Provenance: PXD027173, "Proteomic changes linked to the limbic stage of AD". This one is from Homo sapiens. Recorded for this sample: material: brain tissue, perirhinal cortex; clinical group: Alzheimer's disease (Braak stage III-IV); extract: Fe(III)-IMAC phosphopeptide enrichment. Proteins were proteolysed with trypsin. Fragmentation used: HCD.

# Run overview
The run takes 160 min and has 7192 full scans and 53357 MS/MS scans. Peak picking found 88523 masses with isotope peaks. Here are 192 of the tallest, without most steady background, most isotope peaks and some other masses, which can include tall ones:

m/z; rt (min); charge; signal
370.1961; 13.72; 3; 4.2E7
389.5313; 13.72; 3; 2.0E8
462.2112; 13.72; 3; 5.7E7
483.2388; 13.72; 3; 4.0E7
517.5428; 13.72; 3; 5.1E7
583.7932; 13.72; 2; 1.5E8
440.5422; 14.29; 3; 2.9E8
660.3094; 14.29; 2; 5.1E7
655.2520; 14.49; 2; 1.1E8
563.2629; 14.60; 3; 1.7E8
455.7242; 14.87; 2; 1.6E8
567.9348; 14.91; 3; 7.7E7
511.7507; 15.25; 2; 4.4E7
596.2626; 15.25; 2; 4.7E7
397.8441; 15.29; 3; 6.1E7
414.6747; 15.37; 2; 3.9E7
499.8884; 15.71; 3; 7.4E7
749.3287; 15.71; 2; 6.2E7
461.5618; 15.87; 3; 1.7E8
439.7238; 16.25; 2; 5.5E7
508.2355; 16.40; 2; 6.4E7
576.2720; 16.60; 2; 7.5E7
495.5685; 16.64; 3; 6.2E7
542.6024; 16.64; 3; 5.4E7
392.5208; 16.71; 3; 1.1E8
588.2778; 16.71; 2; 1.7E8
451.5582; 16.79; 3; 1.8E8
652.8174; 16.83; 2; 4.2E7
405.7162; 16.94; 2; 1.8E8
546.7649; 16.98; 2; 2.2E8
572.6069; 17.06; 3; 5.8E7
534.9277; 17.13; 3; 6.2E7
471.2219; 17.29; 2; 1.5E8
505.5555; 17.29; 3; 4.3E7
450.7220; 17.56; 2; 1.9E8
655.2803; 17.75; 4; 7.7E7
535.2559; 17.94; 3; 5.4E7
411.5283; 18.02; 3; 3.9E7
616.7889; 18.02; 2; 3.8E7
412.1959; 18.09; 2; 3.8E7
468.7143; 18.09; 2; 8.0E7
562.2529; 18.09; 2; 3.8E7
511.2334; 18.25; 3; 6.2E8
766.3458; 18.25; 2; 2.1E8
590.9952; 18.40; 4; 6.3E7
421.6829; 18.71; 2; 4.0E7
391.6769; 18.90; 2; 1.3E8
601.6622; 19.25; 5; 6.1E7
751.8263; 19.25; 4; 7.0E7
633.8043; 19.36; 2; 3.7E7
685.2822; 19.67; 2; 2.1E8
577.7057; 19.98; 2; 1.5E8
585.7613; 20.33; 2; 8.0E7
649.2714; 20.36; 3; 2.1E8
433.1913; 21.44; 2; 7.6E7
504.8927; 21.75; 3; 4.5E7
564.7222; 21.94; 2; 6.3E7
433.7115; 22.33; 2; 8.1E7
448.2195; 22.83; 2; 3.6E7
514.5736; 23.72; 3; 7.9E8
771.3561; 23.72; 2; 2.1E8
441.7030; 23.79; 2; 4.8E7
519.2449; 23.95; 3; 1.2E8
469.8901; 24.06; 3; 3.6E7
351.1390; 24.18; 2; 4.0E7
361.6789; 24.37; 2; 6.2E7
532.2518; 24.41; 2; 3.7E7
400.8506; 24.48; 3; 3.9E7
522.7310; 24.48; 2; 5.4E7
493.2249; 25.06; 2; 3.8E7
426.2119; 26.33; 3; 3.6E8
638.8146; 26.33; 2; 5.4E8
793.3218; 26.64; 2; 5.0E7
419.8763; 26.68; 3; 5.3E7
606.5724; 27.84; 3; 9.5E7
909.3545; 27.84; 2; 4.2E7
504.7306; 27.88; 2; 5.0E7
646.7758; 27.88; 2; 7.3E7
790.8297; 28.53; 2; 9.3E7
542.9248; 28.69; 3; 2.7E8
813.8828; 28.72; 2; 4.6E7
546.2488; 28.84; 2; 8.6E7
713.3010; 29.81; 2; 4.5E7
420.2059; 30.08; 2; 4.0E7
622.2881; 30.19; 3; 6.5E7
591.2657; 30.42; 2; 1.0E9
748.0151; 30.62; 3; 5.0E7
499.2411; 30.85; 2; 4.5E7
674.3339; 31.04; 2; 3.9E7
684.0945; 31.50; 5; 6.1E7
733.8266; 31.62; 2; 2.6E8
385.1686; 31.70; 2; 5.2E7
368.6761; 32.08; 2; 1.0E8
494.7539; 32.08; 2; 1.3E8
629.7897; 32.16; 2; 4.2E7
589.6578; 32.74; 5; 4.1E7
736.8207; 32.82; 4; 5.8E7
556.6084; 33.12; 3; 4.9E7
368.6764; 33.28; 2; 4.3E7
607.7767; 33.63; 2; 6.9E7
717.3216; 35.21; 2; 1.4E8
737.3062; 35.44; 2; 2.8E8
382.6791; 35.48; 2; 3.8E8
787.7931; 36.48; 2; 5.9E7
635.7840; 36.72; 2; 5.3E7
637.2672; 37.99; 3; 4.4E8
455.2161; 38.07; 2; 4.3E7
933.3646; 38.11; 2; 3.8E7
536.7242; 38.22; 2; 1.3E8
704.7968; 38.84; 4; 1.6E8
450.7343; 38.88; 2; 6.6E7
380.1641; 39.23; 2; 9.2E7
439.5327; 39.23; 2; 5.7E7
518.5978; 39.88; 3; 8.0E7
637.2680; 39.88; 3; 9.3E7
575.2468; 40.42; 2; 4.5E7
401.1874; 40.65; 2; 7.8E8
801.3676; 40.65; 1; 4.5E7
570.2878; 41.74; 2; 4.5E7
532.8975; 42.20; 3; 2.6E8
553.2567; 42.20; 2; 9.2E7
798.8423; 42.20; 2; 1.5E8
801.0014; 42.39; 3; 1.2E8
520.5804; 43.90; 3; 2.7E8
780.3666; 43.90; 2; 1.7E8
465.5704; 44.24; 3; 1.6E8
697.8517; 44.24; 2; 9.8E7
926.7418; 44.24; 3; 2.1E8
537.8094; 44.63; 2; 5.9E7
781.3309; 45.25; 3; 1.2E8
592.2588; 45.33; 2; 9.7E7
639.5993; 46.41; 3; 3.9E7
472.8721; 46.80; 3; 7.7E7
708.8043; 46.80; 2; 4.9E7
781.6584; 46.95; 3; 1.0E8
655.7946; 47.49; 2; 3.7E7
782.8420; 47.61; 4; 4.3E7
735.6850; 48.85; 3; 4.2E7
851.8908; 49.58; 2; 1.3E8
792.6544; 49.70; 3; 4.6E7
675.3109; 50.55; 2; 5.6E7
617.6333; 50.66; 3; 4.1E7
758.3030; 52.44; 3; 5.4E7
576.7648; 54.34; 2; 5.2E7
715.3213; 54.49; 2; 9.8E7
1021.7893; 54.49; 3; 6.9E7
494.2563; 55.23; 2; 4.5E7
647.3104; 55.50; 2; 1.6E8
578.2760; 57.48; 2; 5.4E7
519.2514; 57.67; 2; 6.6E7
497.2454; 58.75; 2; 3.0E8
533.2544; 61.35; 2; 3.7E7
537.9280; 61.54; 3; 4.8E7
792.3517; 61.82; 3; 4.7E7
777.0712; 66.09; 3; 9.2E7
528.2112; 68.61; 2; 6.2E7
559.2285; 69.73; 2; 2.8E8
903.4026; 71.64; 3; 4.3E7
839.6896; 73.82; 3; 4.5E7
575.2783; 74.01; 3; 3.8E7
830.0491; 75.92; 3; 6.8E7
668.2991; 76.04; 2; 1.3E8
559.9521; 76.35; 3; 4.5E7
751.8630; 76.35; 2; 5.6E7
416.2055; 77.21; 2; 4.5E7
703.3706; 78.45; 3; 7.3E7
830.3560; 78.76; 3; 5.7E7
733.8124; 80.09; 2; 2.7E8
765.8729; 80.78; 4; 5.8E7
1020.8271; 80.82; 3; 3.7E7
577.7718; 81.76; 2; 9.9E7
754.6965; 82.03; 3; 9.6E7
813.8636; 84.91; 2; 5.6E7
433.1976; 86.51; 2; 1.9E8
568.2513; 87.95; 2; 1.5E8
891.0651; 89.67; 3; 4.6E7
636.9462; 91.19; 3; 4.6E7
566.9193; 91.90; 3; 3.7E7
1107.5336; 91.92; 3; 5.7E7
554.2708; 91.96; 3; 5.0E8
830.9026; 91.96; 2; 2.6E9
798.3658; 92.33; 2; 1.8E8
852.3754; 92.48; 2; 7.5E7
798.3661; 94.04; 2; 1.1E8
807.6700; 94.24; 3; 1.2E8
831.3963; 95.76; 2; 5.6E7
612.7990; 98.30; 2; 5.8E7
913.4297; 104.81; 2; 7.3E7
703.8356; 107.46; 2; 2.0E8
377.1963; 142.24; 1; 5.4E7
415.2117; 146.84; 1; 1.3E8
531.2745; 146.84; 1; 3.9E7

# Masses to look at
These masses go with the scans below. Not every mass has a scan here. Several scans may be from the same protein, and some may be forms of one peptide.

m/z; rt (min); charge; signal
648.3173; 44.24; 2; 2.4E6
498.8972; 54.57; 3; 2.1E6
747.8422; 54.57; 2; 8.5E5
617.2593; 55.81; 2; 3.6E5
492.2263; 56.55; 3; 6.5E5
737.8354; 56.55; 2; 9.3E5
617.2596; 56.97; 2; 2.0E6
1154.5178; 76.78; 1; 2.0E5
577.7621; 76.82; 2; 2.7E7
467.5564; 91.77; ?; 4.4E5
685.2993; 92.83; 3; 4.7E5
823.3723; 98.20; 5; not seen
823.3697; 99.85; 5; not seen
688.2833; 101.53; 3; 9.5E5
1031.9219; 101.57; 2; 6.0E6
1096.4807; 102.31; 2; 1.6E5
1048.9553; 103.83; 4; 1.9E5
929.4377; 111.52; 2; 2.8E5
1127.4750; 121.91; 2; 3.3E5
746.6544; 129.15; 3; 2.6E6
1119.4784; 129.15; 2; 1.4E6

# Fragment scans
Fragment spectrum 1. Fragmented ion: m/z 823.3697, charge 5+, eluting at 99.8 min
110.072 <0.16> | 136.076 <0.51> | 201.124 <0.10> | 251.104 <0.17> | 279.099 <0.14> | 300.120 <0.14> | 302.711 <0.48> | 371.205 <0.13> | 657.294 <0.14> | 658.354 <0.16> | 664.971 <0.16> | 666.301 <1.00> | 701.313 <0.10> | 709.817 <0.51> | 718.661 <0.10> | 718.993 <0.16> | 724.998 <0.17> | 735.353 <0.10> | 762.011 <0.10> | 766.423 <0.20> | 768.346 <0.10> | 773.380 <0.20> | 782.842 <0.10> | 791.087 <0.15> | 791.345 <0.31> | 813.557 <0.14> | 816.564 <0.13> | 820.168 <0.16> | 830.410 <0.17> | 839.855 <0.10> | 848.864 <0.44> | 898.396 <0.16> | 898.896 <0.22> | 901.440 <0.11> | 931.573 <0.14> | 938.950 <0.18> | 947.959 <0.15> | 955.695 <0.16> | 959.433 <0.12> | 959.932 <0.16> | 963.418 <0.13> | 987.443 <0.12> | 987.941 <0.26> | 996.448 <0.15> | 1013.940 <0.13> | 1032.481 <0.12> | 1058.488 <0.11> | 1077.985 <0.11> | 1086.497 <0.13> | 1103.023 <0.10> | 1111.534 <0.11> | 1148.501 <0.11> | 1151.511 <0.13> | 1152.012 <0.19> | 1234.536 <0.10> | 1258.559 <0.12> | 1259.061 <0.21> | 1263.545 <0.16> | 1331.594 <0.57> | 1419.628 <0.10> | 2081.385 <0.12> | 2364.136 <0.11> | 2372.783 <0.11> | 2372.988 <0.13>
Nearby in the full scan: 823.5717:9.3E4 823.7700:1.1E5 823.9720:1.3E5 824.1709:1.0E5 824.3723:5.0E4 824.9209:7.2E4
Top candidate: QS(ph)PDHPTVGAGVLHITENGPTEVDYSPSDMQDSSLSHK
Conf.: 65%
Alternative assignments: QSPDHPT(ph)VGAGVLHITENGPTEVDYSPSDMQDSSLSHK (20%)
Positional isomers that this scan does not fully resolve.
Protein: Microtubule-associated protein 1B (MAP1B, P46821)
Fragment assignments, taking the likeliest candidate: imm(H) 110.07, imm(Y) 136.08, internal TV 201.12, internal YS 251.10, internal DY 279.10, internal PSD 300.12, y3 371.21, y12-H2O(2+) 657.29, y6 658.35, y12(2+) 666.30, y13(2+) 709.82, y7 773.38, y14-NH3(2+) 782.84, y14(2+) 791.35, y15-H2O(2+) 839.86, y15(2+) 848.86, y16(2+) 898.40, y16(2+) M+1 898.90, y8 901.44, b19-NH3(2+) 987.44, b19-NH3(2+) M+1 987.94, y9 1032.48, b21-NH3(2+) 1086.50, y11 1234.54, y12 1331.59

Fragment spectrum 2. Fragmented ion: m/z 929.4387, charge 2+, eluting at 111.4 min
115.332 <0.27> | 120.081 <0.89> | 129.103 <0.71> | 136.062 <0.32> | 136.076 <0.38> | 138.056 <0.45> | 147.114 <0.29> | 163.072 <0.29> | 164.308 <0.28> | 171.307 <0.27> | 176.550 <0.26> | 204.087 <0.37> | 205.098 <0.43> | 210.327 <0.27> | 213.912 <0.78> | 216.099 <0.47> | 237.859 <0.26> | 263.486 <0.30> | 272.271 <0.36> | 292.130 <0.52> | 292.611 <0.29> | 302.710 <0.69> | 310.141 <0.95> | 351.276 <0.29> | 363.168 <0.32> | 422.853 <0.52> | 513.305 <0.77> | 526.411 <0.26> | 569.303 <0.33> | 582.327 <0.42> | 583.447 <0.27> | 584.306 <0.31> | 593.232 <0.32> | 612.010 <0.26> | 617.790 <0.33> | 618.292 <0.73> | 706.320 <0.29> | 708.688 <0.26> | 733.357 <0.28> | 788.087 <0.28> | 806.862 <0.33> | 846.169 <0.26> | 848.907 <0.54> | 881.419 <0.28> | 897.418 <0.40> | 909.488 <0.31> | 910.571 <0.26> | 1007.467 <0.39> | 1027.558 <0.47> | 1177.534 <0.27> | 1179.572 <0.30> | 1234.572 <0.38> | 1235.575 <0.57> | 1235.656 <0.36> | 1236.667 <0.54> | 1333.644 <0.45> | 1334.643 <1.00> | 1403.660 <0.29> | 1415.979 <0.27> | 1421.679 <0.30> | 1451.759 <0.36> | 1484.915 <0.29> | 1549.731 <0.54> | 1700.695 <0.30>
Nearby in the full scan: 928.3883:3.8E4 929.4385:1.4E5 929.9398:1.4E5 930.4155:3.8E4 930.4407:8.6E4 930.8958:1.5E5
Top candidate: KLGDVS(ph)PTQIDVSQFGS
Conf.: 85%
Alternative assignments: none
Protein: Microtubule-associated protein 1B (MAP1B, P46821)
Fragment assignments: imm(F) 120.08, y2 163.07, y3-H2O 292.13, y3 310.14, internal SQF 363.17, b5 513.31, b6-H3PO4 582.33, b11(2+) 617.79, b11 1234.57, b11 M+1 1235.58, b12-H3PO4 1235.66, b12 1333.64, b13-NH3 1403.66

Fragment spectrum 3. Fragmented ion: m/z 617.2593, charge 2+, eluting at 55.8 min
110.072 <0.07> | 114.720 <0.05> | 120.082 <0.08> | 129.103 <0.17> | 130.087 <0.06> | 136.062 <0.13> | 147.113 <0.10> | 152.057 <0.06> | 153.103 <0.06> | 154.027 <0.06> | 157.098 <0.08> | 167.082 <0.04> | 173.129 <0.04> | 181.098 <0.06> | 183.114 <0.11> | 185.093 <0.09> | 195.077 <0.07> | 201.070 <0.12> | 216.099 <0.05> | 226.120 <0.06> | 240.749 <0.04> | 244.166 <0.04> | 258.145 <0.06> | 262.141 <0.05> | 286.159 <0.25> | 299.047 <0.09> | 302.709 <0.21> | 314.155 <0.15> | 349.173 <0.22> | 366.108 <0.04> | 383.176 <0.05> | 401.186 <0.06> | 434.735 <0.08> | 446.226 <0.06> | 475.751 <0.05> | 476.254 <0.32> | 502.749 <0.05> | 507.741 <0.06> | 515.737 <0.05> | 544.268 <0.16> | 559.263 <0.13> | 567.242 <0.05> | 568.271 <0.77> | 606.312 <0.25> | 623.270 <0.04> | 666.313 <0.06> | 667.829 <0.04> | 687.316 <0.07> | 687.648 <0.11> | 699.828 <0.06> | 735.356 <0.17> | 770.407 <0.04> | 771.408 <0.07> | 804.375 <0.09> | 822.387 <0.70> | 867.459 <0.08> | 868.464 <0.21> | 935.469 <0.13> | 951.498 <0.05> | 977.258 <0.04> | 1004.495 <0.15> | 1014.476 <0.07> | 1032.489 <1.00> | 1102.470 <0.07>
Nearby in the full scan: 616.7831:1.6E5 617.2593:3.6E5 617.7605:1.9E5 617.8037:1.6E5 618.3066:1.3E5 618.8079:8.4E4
Top candidate: MS(ph)ISEGTVSDK
Conf.: 99%
Alternative assignments: none
Protein: Microtubule-associated protein 1B (MAP1B, P46821)
Fragment assignments: y1-H2O 129.10, y1-NH3 130.09, y1 147.11, b2-H3PO4 201.07, internal GTV 258.15, y2 262.14, b2 299.05, b3-H3PO4 314.16, y3 349.17, b4-H3PO4 401.19, y10-H3PO4(2+) 502.75, precursor-H3PO4(2+) 568.27, y6 606.31, y7 735.36, y8-H2O 804.38, y8 822.39, y9 935.47, y10-H3PO4 1004.50, y10 1102.47

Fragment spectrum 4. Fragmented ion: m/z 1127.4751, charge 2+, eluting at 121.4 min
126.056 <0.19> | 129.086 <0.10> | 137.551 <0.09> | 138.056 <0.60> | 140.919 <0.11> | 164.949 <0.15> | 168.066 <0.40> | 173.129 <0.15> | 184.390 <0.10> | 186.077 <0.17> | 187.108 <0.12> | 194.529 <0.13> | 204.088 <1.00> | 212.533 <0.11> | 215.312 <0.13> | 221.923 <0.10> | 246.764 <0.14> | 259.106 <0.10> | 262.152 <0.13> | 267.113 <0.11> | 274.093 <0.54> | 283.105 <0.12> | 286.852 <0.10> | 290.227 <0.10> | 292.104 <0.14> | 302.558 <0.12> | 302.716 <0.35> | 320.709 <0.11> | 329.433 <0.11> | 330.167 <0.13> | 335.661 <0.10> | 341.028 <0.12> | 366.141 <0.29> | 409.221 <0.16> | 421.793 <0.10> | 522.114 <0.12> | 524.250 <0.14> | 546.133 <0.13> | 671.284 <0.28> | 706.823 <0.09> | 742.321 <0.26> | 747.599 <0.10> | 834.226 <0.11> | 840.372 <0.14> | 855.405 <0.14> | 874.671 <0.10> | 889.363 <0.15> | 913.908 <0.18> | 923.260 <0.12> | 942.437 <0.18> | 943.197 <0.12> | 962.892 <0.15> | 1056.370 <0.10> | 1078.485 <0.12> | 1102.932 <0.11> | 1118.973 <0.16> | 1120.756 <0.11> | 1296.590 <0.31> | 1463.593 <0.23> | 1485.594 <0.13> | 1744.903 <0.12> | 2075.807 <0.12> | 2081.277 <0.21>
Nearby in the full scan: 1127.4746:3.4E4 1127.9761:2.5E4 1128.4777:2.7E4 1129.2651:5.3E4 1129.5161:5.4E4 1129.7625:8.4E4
Top candidate: SIEFGQES(ph)PEQSLAM(ox)DFSR
Conf.: 99%
Alternative assignments: none
Protein: Microtubule-associated protein 1B (MAP1B, P46821)
Fragment assignments: a2 173.13, y2 262.15, b3 330.17, y3 409.22, y4 524.25, y5 671.28, y6 742.32, y15-H3PO4(2+) 840.37, y7 855.41, y15(2+) 889.36, y16-H3PO4(2+) 913.91, y8 942.44, y16(2+) 962.89, precursor-H3PO4(2+) 1078.49, y11 1296.59, y12 1463.59

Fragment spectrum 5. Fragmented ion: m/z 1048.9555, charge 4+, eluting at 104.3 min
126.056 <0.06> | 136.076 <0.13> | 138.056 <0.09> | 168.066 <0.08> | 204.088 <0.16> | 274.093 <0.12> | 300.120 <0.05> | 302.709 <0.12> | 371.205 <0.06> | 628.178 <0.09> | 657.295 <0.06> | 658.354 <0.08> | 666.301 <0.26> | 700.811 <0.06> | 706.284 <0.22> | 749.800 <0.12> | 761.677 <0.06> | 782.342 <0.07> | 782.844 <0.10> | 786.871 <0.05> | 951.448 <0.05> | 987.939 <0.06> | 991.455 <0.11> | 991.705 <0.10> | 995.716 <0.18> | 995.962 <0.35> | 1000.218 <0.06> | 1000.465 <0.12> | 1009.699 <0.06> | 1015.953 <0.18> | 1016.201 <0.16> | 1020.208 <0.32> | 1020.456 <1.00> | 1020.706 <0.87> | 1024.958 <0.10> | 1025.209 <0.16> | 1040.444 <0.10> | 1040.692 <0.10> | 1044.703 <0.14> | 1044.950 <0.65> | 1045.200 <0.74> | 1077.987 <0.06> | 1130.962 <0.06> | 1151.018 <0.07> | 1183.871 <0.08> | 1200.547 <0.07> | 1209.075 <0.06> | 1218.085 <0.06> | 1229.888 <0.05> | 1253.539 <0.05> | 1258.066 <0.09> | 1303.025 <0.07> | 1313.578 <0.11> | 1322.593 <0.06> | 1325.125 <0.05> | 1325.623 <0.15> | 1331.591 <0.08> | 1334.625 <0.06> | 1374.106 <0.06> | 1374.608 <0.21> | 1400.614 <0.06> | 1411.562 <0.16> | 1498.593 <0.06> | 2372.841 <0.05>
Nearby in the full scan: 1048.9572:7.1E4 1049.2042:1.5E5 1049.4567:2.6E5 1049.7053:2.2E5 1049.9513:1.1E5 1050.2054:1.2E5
Top candidate: QS(ph)PDHPTVGAGVLHITENGPTEVDYSPS(ph)DMQDSSLSHK
Conf.: 45%
Alternative assignments: QS(ph)PDHPTVGAGVLHITENGPTEVDYS(ph)PSDMQDSSLSHK (5%)
Positional isomers that this scan does not fully resolve.
Protein: Microtubule-associated protein 1B (MAP1B, P46821), if the peptide is right
Fragment assignments, taking the likeliest candidate: imm(Y) 136.08, y3 371.21, b5-NH3 628.18, y12-H3PO4(2+) 657.30, y6 658.35, y13-H3PO4(2+) 700.81, y12(2+) 706.28, y13(2+) 749.80, y14-H3PO4(2+) 782.34, y14-H3PO4(2+) M+1 782.84, b15-NH3(2+) 786.87, b19(2+) 995.96, precursor-NH3(4+) 1044.70, precursor-NH3(4+) M+1 1044.95, precursor-NH3(4+) M+2 1045.20, b22-NH3(2+) 1151.02, b23-NH3(2+) 1200.55, b23(2+) 1209.08, y23-H3PO4(2+) 1253.54, b24-NH3(2+) 1258.07, y12-H3PO4 1313.58, b13-NH3 1322.59, y13-H3PO4 1400.61, y12 1411.56, y13 1498.59

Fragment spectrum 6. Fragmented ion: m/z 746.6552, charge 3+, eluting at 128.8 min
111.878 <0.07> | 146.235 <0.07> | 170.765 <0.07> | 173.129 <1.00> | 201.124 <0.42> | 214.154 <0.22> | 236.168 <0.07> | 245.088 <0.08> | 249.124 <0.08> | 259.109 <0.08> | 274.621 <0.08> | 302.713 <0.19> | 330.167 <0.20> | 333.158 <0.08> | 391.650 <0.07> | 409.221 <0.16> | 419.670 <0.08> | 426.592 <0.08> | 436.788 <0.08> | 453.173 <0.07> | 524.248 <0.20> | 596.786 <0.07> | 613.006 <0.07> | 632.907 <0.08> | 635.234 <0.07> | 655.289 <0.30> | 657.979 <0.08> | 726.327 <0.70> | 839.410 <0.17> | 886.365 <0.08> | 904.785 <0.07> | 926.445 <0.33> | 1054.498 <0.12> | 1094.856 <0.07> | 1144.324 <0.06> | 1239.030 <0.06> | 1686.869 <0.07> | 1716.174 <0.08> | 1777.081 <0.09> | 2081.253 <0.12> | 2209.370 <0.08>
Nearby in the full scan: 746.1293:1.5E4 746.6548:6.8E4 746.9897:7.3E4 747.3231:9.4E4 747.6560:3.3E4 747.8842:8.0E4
Against scan 4, this peptide measures about 15.99 Da lighter. Shared peaks include scan 4's b3, y3 and y4. Shifted by that mass: scan 4's y5 to 655.29, y6 to 726.33, y7 to 839.41, y8 to 926.45.
Top candidate: SIEFGQES(ph)PEQSLAMDFSR
Conf.: 99%
Alternative assignments: none
Protein: Microtubule-associated protein 1B (MAP1B, P46821)
Fragment assignments: a2 173.13, b2 201.12, b3 330.17, internal FGQ 333.16, y3 409.22, y4 524.25, y5 655.29, y6 726.33, y7 839.41, y8 926.45, y9 1054.50

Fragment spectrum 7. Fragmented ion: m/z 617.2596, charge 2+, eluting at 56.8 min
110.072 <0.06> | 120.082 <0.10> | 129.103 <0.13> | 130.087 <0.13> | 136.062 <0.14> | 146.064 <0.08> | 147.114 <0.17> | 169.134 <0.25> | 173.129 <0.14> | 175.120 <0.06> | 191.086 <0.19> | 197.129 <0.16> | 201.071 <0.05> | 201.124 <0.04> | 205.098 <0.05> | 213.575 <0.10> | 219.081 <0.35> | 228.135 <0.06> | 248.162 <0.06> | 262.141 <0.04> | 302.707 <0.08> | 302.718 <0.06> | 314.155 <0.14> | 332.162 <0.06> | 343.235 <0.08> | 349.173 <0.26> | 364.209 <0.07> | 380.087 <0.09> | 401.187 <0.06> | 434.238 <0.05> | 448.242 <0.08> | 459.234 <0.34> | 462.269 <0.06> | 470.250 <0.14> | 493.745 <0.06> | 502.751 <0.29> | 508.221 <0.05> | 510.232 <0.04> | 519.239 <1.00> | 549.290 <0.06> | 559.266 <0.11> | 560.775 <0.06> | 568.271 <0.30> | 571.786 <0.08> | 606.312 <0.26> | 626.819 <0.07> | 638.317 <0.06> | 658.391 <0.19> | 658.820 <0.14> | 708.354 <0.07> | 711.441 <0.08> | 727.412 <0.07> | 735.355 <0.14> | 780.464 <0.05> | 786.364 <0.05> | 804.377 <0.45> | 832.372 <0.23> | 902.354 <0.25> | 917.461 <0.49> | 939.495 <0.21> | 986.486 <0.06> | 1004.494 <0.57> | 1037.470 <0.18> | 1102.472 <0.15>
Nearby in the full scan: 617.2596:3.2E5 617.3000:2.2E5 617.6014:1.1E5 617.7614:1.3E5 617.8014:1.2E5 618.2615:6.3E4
Same precursor as scan 3. A modification may sit on another residue here, which would move the fragments between the two sites. Recurring here: scan 3's y1, y2, y3, y6, y7 and y10.
Top candidate: MSIS(ph)EGTVSDK
Conf.: 99%
Alternative assignments: none
Protein: Microtubule-associated protein 1B (MAP1B, P46821)
Fragment assignments: y1-H2O 129.10, y1-NH3 130.09, y1 147.11, internal SI-CO 173.13, a2 191.09, b2-H2O 201.07, internal SI 201.12, b2 219.08, y2 262.14, b3-H2O 314.16, b3 332.16, y3 349.17, b4-H3PO4 401.19, y4 448.24, y9-H3PO4(2+) 459.23, y10-H3PO4(2+) 502.75, y9(2+) 508.22, y5 549.29, precursor-H3PO4(2+) 568.27, y6 606.31, y7 735.36, y8-H3PO4 804.38, y8 902.35, y9-H3PO4 917.46, y10-H3PO4 1004.49, y10 1102.47

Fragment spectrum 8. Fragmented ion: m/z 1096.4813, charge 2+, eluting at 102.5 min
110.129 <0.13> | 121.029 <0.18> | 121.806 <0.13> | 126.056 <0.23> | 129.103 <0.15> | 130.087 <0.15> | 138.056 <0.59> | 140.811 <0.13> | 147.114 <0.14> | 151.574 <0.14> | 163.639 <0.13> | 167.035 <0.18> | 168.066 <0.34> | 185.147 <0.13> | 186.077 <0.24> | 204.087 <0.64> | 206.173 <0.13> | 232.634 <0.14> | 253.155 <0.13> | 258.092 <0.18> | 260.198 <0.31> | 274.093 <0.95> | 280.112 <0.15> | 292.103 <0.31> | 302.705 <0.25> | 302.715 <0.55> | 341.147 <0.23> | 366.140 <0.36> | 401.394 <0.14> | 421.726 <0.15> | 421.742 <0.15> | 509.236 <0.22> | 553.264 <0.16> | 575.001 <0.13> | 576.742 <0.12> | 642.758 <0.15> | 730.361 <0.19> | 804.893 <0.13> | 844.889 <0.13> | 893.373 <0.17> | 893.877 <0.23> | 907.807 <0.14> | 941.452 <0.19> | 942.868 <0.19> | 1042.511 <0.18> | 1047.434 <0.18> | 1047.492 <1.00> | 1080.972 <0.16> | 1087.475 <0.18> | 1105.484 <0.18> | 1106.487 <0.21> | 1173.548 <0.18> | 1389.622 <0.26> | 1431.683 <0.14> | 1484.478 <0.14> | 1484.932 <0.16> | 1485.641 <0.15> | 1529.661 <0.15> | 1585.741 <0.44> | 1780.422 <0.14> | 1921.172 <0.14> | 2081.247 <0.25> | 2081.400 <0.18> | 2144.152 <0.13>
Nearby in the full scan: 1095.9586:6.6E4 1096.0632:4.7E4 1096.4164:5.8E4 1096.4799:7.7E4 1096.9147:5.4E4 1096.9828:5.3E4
Top candidate: PDQVS(ph)PVSEMTSTSLYQDK
Conf.: 90%
Alternative assignments: none
Protein: Microtubule-associated protein 1B (MAP1B, P46821)
Fragment assignments: y1-H2O 129.10, y1-NH3 130.09, y1 147.11, b3 341.15, b5-H3PO4 509.24, y4 553.26, y8 941.45, y9 1042.51, precursor-H3PO4(2+) 1047.49, precursor-H2O(2+) 1087.48, y10 1173.55, y12 1389.62, y14 1585.74

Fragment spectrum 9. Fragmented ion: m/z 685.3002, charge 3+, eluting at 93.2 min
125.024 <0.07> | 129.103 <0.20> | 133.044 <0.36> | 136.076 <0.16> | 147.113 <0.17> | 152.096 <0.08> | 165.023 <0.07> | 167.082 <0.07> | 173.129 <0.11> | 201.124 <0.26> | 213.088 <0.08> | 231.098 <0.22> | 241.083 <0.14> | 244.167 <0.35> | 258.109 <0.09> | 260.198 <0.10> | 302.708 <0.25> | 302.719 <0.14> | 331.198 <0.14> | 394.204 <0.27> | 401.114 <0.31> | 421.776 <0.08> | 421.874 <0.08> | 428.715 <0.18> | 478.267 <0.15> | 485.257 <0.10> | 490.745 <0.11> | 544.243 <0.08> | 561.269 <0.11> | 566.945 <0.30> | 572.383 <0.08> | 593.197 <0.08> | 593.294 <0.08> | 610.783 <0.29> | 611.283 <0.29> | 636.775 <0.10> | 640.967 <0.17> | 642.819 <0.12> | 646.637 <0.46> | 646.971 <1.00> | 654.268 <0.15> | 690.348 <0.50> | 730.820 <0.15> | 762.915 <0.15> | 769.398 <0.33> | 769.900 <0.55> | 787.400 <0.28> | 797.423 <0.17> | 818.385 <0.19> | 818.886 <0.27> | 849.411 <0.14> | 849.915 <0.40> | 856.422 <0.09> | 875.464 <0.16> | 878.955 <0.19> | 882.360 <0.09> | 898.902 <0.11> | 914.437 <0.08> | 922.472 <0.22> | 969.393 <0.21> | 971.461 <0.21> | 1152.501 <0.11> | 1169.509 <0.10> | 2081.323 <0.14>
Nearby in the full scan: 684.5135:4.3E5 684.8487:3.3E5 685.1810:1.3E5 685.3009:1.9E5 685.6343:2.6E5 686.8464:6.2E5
Top candidate: EEC(cam)PRPMSIS(ph)PPDFSPK
Conf.: 98%
Alternative assignments: none
Protein: Microtubule-associated protein 1B (MAP1B, P46821)
Fragment assignments: y1-H2O 129.10, imm(C(cam)) 133.04, y1 147.11, a2 231.10, b2-H2O 241.08, y2 244.17, y3 331.20, y7(2+) 394.20, b3-H2O 401.11, y8-H3PO4(2+) 428.72, y4 478.27, y9-H3PO4(2+) 485.26, internal PPDFS 544.24, y5 593.29, y12-H3PO4(2+) 642.82, b5-H2O 654.27, y6 690.35, y7 787.40, y14(2+) 818.39, y14(2+) M+1 818.89, y15-H3PO4(2+) 849.41, y8-H3PO4 856.42, b7-H2O 882.36, b8-H2O 969.39, b10-H3PO4 1169.51

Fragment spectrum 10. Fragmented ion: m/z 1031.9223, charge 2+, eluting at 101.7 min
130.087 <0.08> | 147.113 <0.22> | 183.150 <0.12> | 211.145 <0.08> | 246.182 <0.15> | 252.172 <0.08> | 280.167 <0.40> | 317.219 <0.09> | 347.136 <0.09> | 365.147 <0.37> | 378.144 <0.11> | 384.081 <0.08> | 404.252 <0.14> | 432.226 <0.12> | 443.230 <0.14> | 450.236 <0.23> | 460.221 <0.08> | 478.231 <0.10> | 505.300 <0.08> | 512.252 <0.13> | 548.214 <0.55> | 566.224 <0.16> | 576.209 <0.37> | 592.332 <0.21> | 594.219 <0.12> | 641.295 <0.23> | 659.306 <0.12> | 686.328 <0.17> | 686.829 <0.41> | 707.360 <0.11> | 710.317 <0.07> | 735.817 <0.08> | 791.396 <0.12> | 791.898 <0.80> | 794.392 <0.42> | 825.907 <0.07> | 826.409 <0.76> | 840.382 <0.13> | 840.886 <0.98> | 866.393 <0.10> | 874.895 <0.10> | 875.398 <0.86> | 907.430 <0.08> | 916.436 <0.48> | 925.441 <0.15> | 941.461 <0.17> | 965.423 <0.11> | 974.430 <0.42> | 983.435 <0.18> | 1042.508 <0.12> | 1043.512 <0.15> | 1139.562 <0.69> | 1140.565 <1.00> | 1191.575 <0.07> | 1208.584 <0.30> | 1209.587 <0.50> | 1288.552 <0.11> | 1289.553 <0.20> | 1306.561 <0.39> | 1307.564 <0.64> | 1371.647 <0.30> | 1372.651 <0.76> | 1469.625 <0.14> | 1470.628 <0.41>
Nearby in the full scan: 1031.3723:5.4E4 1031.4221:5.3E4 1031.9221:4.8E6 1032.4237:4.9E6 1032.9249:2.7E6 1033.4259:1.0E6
Top candidate: ESS(ph)PLYS(ph)PTFSDSTSAVK
Conf.: 90%
Alternative assignments: ES(ph)SPLYS(ph)PTFSDSTSAVK (5%)
Positional isomers that this scan does not fully resolve.
Protein: Microtubule-associated protein 1B (MAP1B, P46821)
Fragment assignments, taking the likeliest candidate: y1-NH3 130.09, y1 147.11, y2 246.18, y3 317.22, internal S(ph)PL 378.14, b3 384.08, y4 404.25, y5 505.30, a5 566.22, b5-H2O 576.21, y6 592.33, b5 594.22, b6-H3PO4 659.31, y13-H3PO4(2+) 686.33, y7 707.36, y15-H3PO4(2+) 791.40, y8 794.39, y15(2+) 840.38, y16-H3PO4(2+) 874.90, y9 941.46, y10 1042.51, y10 M+1 1043.51, y11 1139.56, y12-H3PO4 1208.58, y12-H2O 1288.55, y12 1306.56, y13-H3PO4 1371.65, y13 1469.63

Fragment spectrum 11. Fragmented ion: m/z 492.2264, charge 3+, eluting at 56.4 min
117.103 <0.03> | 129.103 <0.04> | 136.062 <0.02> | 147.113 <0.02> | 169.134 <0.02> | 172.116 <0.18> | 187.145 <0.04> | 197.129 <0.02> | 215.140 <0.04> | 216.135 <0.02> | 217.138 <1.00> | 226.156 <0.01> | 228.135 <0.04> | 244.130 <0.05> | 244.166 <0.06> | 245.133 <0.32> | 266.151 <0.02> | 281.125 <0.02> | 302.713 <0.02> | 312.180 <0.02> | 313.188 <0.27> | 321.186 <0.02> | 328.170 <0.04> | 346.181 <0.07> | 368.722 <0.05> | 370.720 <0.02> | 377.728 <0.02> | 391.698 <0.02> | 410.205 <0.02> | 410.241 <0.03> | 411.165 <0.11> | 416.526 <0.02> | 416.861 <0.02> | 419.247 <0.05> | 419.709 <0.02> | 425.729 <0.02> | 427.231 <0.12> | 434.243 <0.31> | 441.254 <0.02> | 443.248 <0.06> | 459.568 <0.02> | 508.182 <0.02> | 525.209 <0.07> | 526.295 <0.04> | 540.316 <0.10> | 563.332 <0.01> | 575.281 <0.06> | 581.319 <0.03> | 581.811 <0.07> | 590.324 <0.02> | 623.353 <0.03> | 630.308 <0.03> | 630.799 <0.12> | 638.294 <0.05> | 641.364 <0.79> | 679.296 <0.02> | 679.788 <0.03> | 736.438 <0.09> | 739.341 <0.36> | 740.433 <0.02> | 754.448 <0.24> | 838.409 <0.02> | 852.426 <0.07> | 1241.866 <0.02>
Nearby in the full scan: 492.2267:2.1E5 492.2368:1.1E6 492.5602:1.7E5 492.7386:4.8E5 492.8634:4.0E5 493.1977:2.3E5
Top candidate: VQS(ph)LEGEKLS(ph)PK
Conf.: 90%
Alternative assignments: none
Protein: Microtubule-associated protein 1B (MAP1B, P46821)
Fragment assignments: y1-H2O 129.10, y1 147.11, y2-H2O 226.16, b2 228.14, y2 244.17, y3-H3PO4 313.19, y7-H3PO4(2+) 370.72, b4-H3PO4 410.24, y3 411.17, y7(2+) 419.71, precursor-H3PO4(3+) 459.57, y10-H3PO4(2+) 575.28, y11-H2O(2+) 679.30, y11-NH3(2+) 679.79, y7-H3PO4 740.43, y7 838.41

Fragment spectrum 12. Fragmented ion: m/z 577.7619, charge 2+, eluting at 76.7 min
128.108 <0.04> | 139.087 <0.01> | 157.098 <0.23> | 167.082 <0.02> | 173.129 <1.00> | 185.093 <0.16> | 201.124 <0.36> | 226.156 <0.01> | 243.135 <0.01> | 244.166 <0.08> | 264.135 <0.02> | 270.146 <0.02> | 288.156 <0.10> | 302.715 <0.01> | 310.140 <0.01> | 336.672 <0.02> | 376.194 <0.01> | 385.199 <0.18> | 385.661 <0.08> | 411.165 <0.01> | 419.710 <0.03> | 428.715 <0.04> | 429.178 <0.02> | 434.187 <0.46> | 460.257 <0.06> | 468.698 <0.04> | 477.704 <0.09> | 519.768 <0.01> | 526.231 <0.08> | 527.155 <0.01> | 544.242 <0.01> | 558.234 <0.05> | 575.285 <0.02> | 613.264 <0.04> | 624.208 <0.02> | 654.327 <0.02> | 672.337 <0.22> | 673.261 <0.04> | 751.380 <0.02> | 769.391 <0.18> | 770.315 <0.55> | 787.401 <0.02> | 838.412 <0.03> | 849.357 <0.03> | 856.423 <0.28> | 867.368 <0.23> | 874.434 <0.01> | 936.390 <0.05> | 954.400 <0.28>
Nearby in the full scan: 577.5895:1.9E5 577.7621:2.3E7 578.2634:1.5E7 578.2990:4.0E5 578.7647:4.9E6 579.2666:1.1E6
Top candidate: SISPPDFS(ph)PK
Conf.: 99%
Alternative assignments: none
Protein: Microtubule-associated protein 1B (MAP1B, P46821)
Fragment assignments: internal SP-CO 157.10, internal SP-H2O 167.08, a2 173.13, internal SP 185.09, b2 201.12, y2-H2O 226.16, y2 244.17, b3-H2O 270.15, b3 288.16, internal PPD 310.14, y6-H3PO4(2+) 336.67, y7-H3PO4(2+) 385.20, y6(2+) 385.66, y3 411.17, y8-H3PO4(2+) 428.72, y7(2+) 434.19, y4-H3PO4 460.26, y8-H2O(2+) 468.70, y8(2+) 477.70, internal PDFS(ph) 527.16, y4 558.23, y5-H3PO4 575.29, internal PPDFS(ph) 624.21, y6-H3PO4 672.34, y5 673.26, y7-H3PO4 769.39, y6 770.32, y7-H2O 849.36, y8-H3PO4 856.42, y7 867.37, y8-H2O 936.39, y8 954.40

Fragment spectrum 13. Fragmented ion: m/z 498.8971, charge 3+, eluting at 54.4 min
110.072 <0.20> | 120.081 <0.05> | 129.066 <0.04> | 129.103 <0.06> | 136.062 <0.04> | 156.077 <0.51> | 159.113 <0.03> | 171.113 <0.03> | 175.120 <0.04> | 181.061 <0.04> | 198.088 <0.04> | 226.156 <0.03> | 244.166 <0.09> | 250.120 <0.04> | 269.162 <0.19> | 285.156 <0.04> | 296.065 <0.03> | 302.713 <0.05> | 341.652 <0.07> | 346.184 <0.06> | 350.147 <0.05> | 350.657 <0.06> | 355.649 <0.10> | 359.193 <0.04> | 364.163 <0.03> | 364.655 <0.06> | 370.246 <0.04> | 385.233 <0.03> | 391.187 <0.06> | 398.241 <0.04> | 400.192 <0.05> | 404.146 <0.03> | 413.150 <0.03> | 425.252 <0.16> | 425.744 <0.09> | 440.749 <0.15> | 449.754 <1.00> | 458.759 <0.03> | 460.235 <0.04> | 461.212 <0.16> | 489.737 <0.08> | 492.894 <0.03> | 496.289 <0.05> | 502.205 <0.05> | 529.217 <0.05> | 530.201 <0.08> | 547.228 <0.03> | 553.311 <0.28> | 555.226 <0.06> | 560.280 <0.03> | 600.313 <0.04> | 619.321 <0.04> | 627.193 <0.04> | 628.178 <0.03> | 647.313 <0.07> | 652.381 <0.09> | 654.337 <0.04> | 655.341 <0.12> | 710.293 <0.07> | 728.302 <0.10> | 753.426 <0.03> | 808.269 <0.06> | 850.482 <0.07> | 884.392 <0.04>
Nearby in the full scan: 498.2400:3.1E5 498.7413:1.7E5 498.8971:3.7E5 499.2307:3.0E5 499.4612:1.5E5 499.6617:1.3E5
Top candidate: QS(ph)PDHPTVGAGVLH
Conf.: 99%
Alternative assignments: none
Protein: Microtubule-associated protein 1B (MAP1B, P46821)
Fragment assignments: imm(H) 110.07, y1 156.08, b2-H3PO4 198.09, y2 269.16, internal VGAG 285.16, b2 296.07, internal PDH 350.15, b7-H2O(2+) 413.15, y4 425.25, y9(2+) 425.74, precursor-H2O(3+) 492.89, y5 496.29, b5-H3PO4 547.23, y6 553.31, b11-H2O(2+) 555.23, y12(2+) 600.31, b5-H2O 627.19, b5-NH3 628.18, internal PDHPTV 647.31, y7 652.38, y8 753.43, y9 850.48

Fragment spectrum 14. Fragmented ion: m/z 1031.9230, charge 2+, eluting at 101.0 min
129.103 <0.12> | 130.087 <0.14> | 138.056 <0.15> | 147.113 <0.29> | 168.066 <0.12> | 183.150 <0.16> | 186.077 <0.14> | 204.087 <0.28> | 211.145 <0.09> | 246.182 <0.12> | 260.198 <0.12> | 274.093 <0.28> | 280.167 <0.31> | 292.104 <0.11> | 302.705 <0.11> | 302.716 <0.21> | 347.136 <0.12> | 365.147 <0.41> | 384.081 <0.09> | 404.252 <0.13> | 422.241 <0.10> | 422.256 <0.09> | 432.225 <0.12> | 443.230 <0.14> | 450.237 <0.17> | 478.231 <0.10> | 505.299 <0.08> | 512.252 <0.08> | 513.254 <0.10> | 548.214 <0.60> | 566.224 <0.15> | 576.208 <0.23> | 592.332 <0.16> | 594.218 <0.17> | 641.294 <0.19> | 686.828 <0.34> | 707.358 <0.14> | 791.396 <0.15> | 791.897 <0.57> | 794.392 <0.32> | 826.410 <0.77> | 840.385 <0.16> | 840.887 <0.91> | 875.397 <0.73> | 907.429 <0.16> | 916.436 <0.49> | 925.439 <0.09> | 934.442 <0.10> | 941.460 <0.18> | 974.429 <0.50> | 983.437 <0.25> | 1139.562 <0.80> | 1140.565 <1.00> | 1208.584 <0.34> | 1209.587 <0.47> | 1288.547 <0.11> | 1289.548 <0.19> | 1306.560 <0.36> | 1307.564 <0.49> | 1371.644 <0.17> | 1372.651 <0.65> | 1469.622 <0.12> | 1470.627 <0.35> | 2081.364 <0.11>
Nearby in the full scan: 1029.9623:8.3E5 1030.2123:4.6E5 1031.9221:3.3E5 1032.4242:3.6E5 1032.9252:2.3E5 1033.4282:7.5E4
The same precursor as scan 10. The peaks in common include that scan's y6, y7, y8, y9, y11, y12, y13 and y15(2+).
Top candidate: ESS(ph)PLYS(ph)PTFSDSTSAVK
Conf.: 80%
Alternative assignments: ES(ph)SPLYS(ph)PTFSDSTSAVK (20%)
Positional isomers that this scan does not fully resolve.
Protein: Microtubule-associated protein 1B (MAP1B, P46821)
Fragment assignments, taking the likeliest candidate: y1-H2O 129.10, y1-NH3 130.09, y1 147.11, y2 246.18, b3 384.08, y4 404.25, y5 505.30, a5 566.22, b5-H2O 576.21, y6 592.33, b5 594.22, y7 707.36, y15-H3PO4(2+) 791.40, y8 794.39, y15(2+) 840.39, y9 941.46, y11 1139.56, y11 M+1 1140.57, y12-H3PO4 1208.58, y12-H3PO4 M+1 1209.59, y12-H2O 1288.55, y12 1306.56, y12 M+1 1307.56, y13-H3PO4 1371.64, y13 1469.62

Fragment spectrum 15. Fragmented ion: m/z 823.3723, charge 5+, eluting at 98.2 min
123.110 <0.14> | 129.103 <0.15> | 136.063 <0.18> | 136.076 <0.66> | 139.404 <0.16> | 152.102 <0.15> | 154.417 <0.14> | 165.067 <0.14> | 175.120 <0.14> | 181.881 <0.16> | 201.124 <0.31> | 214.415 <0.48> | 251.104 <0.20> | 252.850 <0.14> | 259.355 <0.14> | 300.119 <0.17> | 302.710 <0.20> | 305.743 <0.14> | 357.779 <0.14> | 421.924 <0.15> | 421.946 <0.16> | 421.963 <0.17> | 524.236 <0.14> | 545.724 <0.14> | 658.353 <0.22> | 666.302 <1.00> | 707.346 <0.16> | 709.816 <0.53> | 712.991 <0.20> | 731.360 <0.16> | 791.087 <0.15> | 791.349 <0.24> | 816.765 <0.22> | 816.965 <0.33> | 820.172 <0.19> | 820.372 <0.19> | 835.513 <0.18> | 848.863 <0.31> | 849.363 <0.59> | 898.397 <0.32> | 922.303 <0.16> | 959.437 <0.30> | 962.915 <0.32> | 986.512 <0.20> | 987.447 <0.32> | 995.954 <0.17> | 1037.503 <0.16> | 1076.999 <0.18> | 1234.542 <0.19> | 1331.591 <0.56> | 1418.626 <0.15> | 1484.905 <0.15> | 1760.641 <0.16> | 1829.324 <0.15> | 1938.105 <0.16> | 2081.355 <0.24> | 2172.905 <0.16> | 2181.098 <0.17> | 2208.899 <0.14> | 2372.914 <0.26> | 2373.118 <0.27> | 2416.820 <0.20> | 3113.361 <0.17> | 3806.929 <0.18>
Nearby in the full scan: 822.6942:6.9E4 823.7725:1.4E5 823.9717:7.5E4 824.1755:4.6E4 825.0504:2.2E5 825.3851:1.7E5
Top candidate: QS(ph)PDHPTVGAGVLHITENGPTEVDYSPSDMQDSSLSHK
Conf.: 45%
Alternative assignments: QSPDHPT(ph)VGAGVLHITENGPTEVDYSPSDMQDSSLSHK (15%)
Positional isomers that this scan does not fully resolve.
Protein: Microtubule-associated protein 1B (MAP1B, P46821), if the peptide is right
Fragment assignments, taking the likeliest candidate: y1-H2O 129.10, imm(Y) 136.08, internal PSD 300.12, y6 658.35, y12(2+) 666.30, y13(2+) 709.82, y14(2+) 791.35, y15(2+) 848.86, y15(2+) M+1 849.36, y16(2+) 898.40, y17(2+) 962.92, b19-NH3(2+) 987.45, b19(2+) 995.95, y11 1234.54, y12 1331.59, y13 1418.63

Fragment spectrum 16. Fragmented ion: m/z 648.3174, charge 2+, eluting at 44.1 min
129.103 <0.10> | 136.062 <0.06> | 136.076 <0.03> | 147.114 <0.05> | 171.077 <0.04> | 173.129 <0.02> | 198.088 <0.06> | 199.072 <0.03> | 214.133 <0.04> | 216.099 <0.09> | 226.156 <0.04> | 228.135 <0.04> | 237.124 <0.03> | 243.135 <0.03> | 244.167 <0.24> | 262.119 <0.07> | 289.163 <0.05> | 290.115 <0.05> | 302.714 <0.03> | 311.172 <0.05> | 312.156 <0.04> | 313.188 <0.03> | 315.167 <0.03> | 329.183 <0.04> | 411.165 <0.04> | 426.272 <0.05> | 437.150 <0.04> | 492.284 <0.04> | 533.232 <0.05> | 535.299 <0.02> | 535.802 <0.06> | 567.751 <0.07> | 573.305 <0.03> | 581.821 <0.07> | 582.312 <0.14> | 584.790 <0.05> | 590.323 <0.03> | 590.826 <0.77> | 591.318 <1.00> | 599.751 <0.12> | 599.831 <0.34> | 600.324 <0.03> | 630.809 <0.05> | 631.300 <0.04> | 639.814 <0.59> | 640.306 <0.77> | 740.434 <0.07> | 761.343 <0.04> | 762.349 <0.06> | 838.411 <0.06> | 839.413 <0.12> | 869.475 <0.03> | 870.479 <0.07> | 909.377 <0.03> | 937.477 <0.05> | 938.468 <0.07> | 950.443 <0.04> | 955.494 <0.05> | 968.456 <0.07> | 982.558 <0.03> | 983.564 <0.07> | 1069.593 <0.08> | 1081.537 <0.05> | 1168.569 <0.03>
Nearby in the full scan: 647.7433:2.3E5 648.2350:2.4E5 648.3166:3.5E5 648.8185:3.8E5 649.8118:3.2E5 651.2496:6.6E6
Against scan 11, the neutral mass is about 179.04 Da lighter. Shared peaks include scan 11's y1, y2, y3 and y7.
Top candidate: QSLEGEKLS(ph)PK
Conf.: 99%
Alternative assignments: none
Protein: Microtubule-associated protein 1B (MAP1B, P46821)
Fragment assignments: y1-H2O 129.10, y1 147.11, b2-H2O 198.09, b2-NH3 199.07, b2 216.10, y2-H2O 226.16, y2 244.17, b3-H2O 311.17, b3-NH3 312.16, y3-H3PO4 313.19, internal GEK 315.17, b3 329.18, y3 411.17, y4-H3PO4 426.27, y10-H3PO4(2+) 535.30, y7-H3PO4 740.43, y7 838.41, y8-H3PO4 869.48, y9-H3PO4 982.56, y10-H3PO4 1069.59

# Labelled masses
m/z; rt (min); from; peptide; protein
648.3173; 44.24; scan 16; QSLEGEKLS(ph)PK; MAP1B
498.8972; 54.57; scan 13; QS(ph)PDHPTVGAGVLH; MAP1B
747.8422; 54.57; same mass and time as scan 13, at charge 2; QS(ph)PDHPTVGAGVLH; MAP1B
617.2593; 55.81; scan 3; MS(ph)ISEGTVSDK; MAP1B
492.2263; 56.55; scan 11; VQS(ph)LEGEKLS(ph)PK; MAP1B
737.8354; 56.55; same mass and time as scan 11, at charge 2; VQS(ph)LEGEKLS(ph)PK; MAP1B
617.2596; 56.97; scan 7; MSIS(ph)EGTVSDK; MAP1B
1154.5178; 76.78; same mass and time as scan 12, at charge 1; SISPPDFS(ph)PK; MAP1B
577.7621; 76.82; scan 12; SISPPDFS(ph)PK; MAP1B
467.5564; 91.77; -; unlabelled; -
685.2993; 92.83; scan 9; EEC(cam)PRPMSIS(ph)PPDFSPK; MAP1B
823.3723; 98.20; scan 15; QS(ph)PDHPTVGAGVLHITENGPTEVDYSPSDMQDSSLSHK (only a guess); MAP1B, if the peptide is right
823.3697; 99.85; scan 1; QS(ph)PDHPTVGAGVLHITENGPTEVDYSPSDMQDSSLSHK (site uncertain); MAP1B
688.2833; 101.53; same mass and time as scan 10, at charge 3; ESS(ph)PLYS(ph)PTFSDSTSAVK (site uncertain); MAP1B
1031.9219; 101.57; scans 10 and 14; ESS(ph)PLYS(ph)PTFSDSTSAVK (site uncertain); MAP1B
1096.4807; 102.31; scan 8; PDQVS(ph)PVSEMTSTSLYQDK; MAP1B
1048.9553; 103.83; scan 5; QS(ph)PDHPTVGAGVLHITENGPTEVDYSPS(ph)DMQDSSLSHK (only a guess); MAP1B, if the peptide is right
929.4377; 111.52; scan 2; KLGDVS(ph)PTQIDVSQFGS; MAP1B
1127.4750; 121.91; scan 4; SIEFGQES(ph)PEQSLAM(ox)DFSR; MAP1B
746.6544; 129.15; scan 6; SIEFGQES(ph)PEQSLAMDFSR; MAP1B
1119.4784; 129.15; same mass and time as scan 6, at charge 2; SIEFGQES(ph)PEQSLAMDFSR; MAP1B

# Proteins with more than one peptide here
- Scans 1, 2, 3, 4, 6, 7, 8, 9, 10, 11, 12, 13, 14 and 16: 11 peptides of Microtubule-associated protein 1B (MAP1B, P46821). These scans cover residues 1439-1457, 1496-1512, 1519-1529, 1611-1627, 1646-1702, 1770-1781 and 1791-1808 of its 2468 residues. Scans 5 and 15 may belong here too.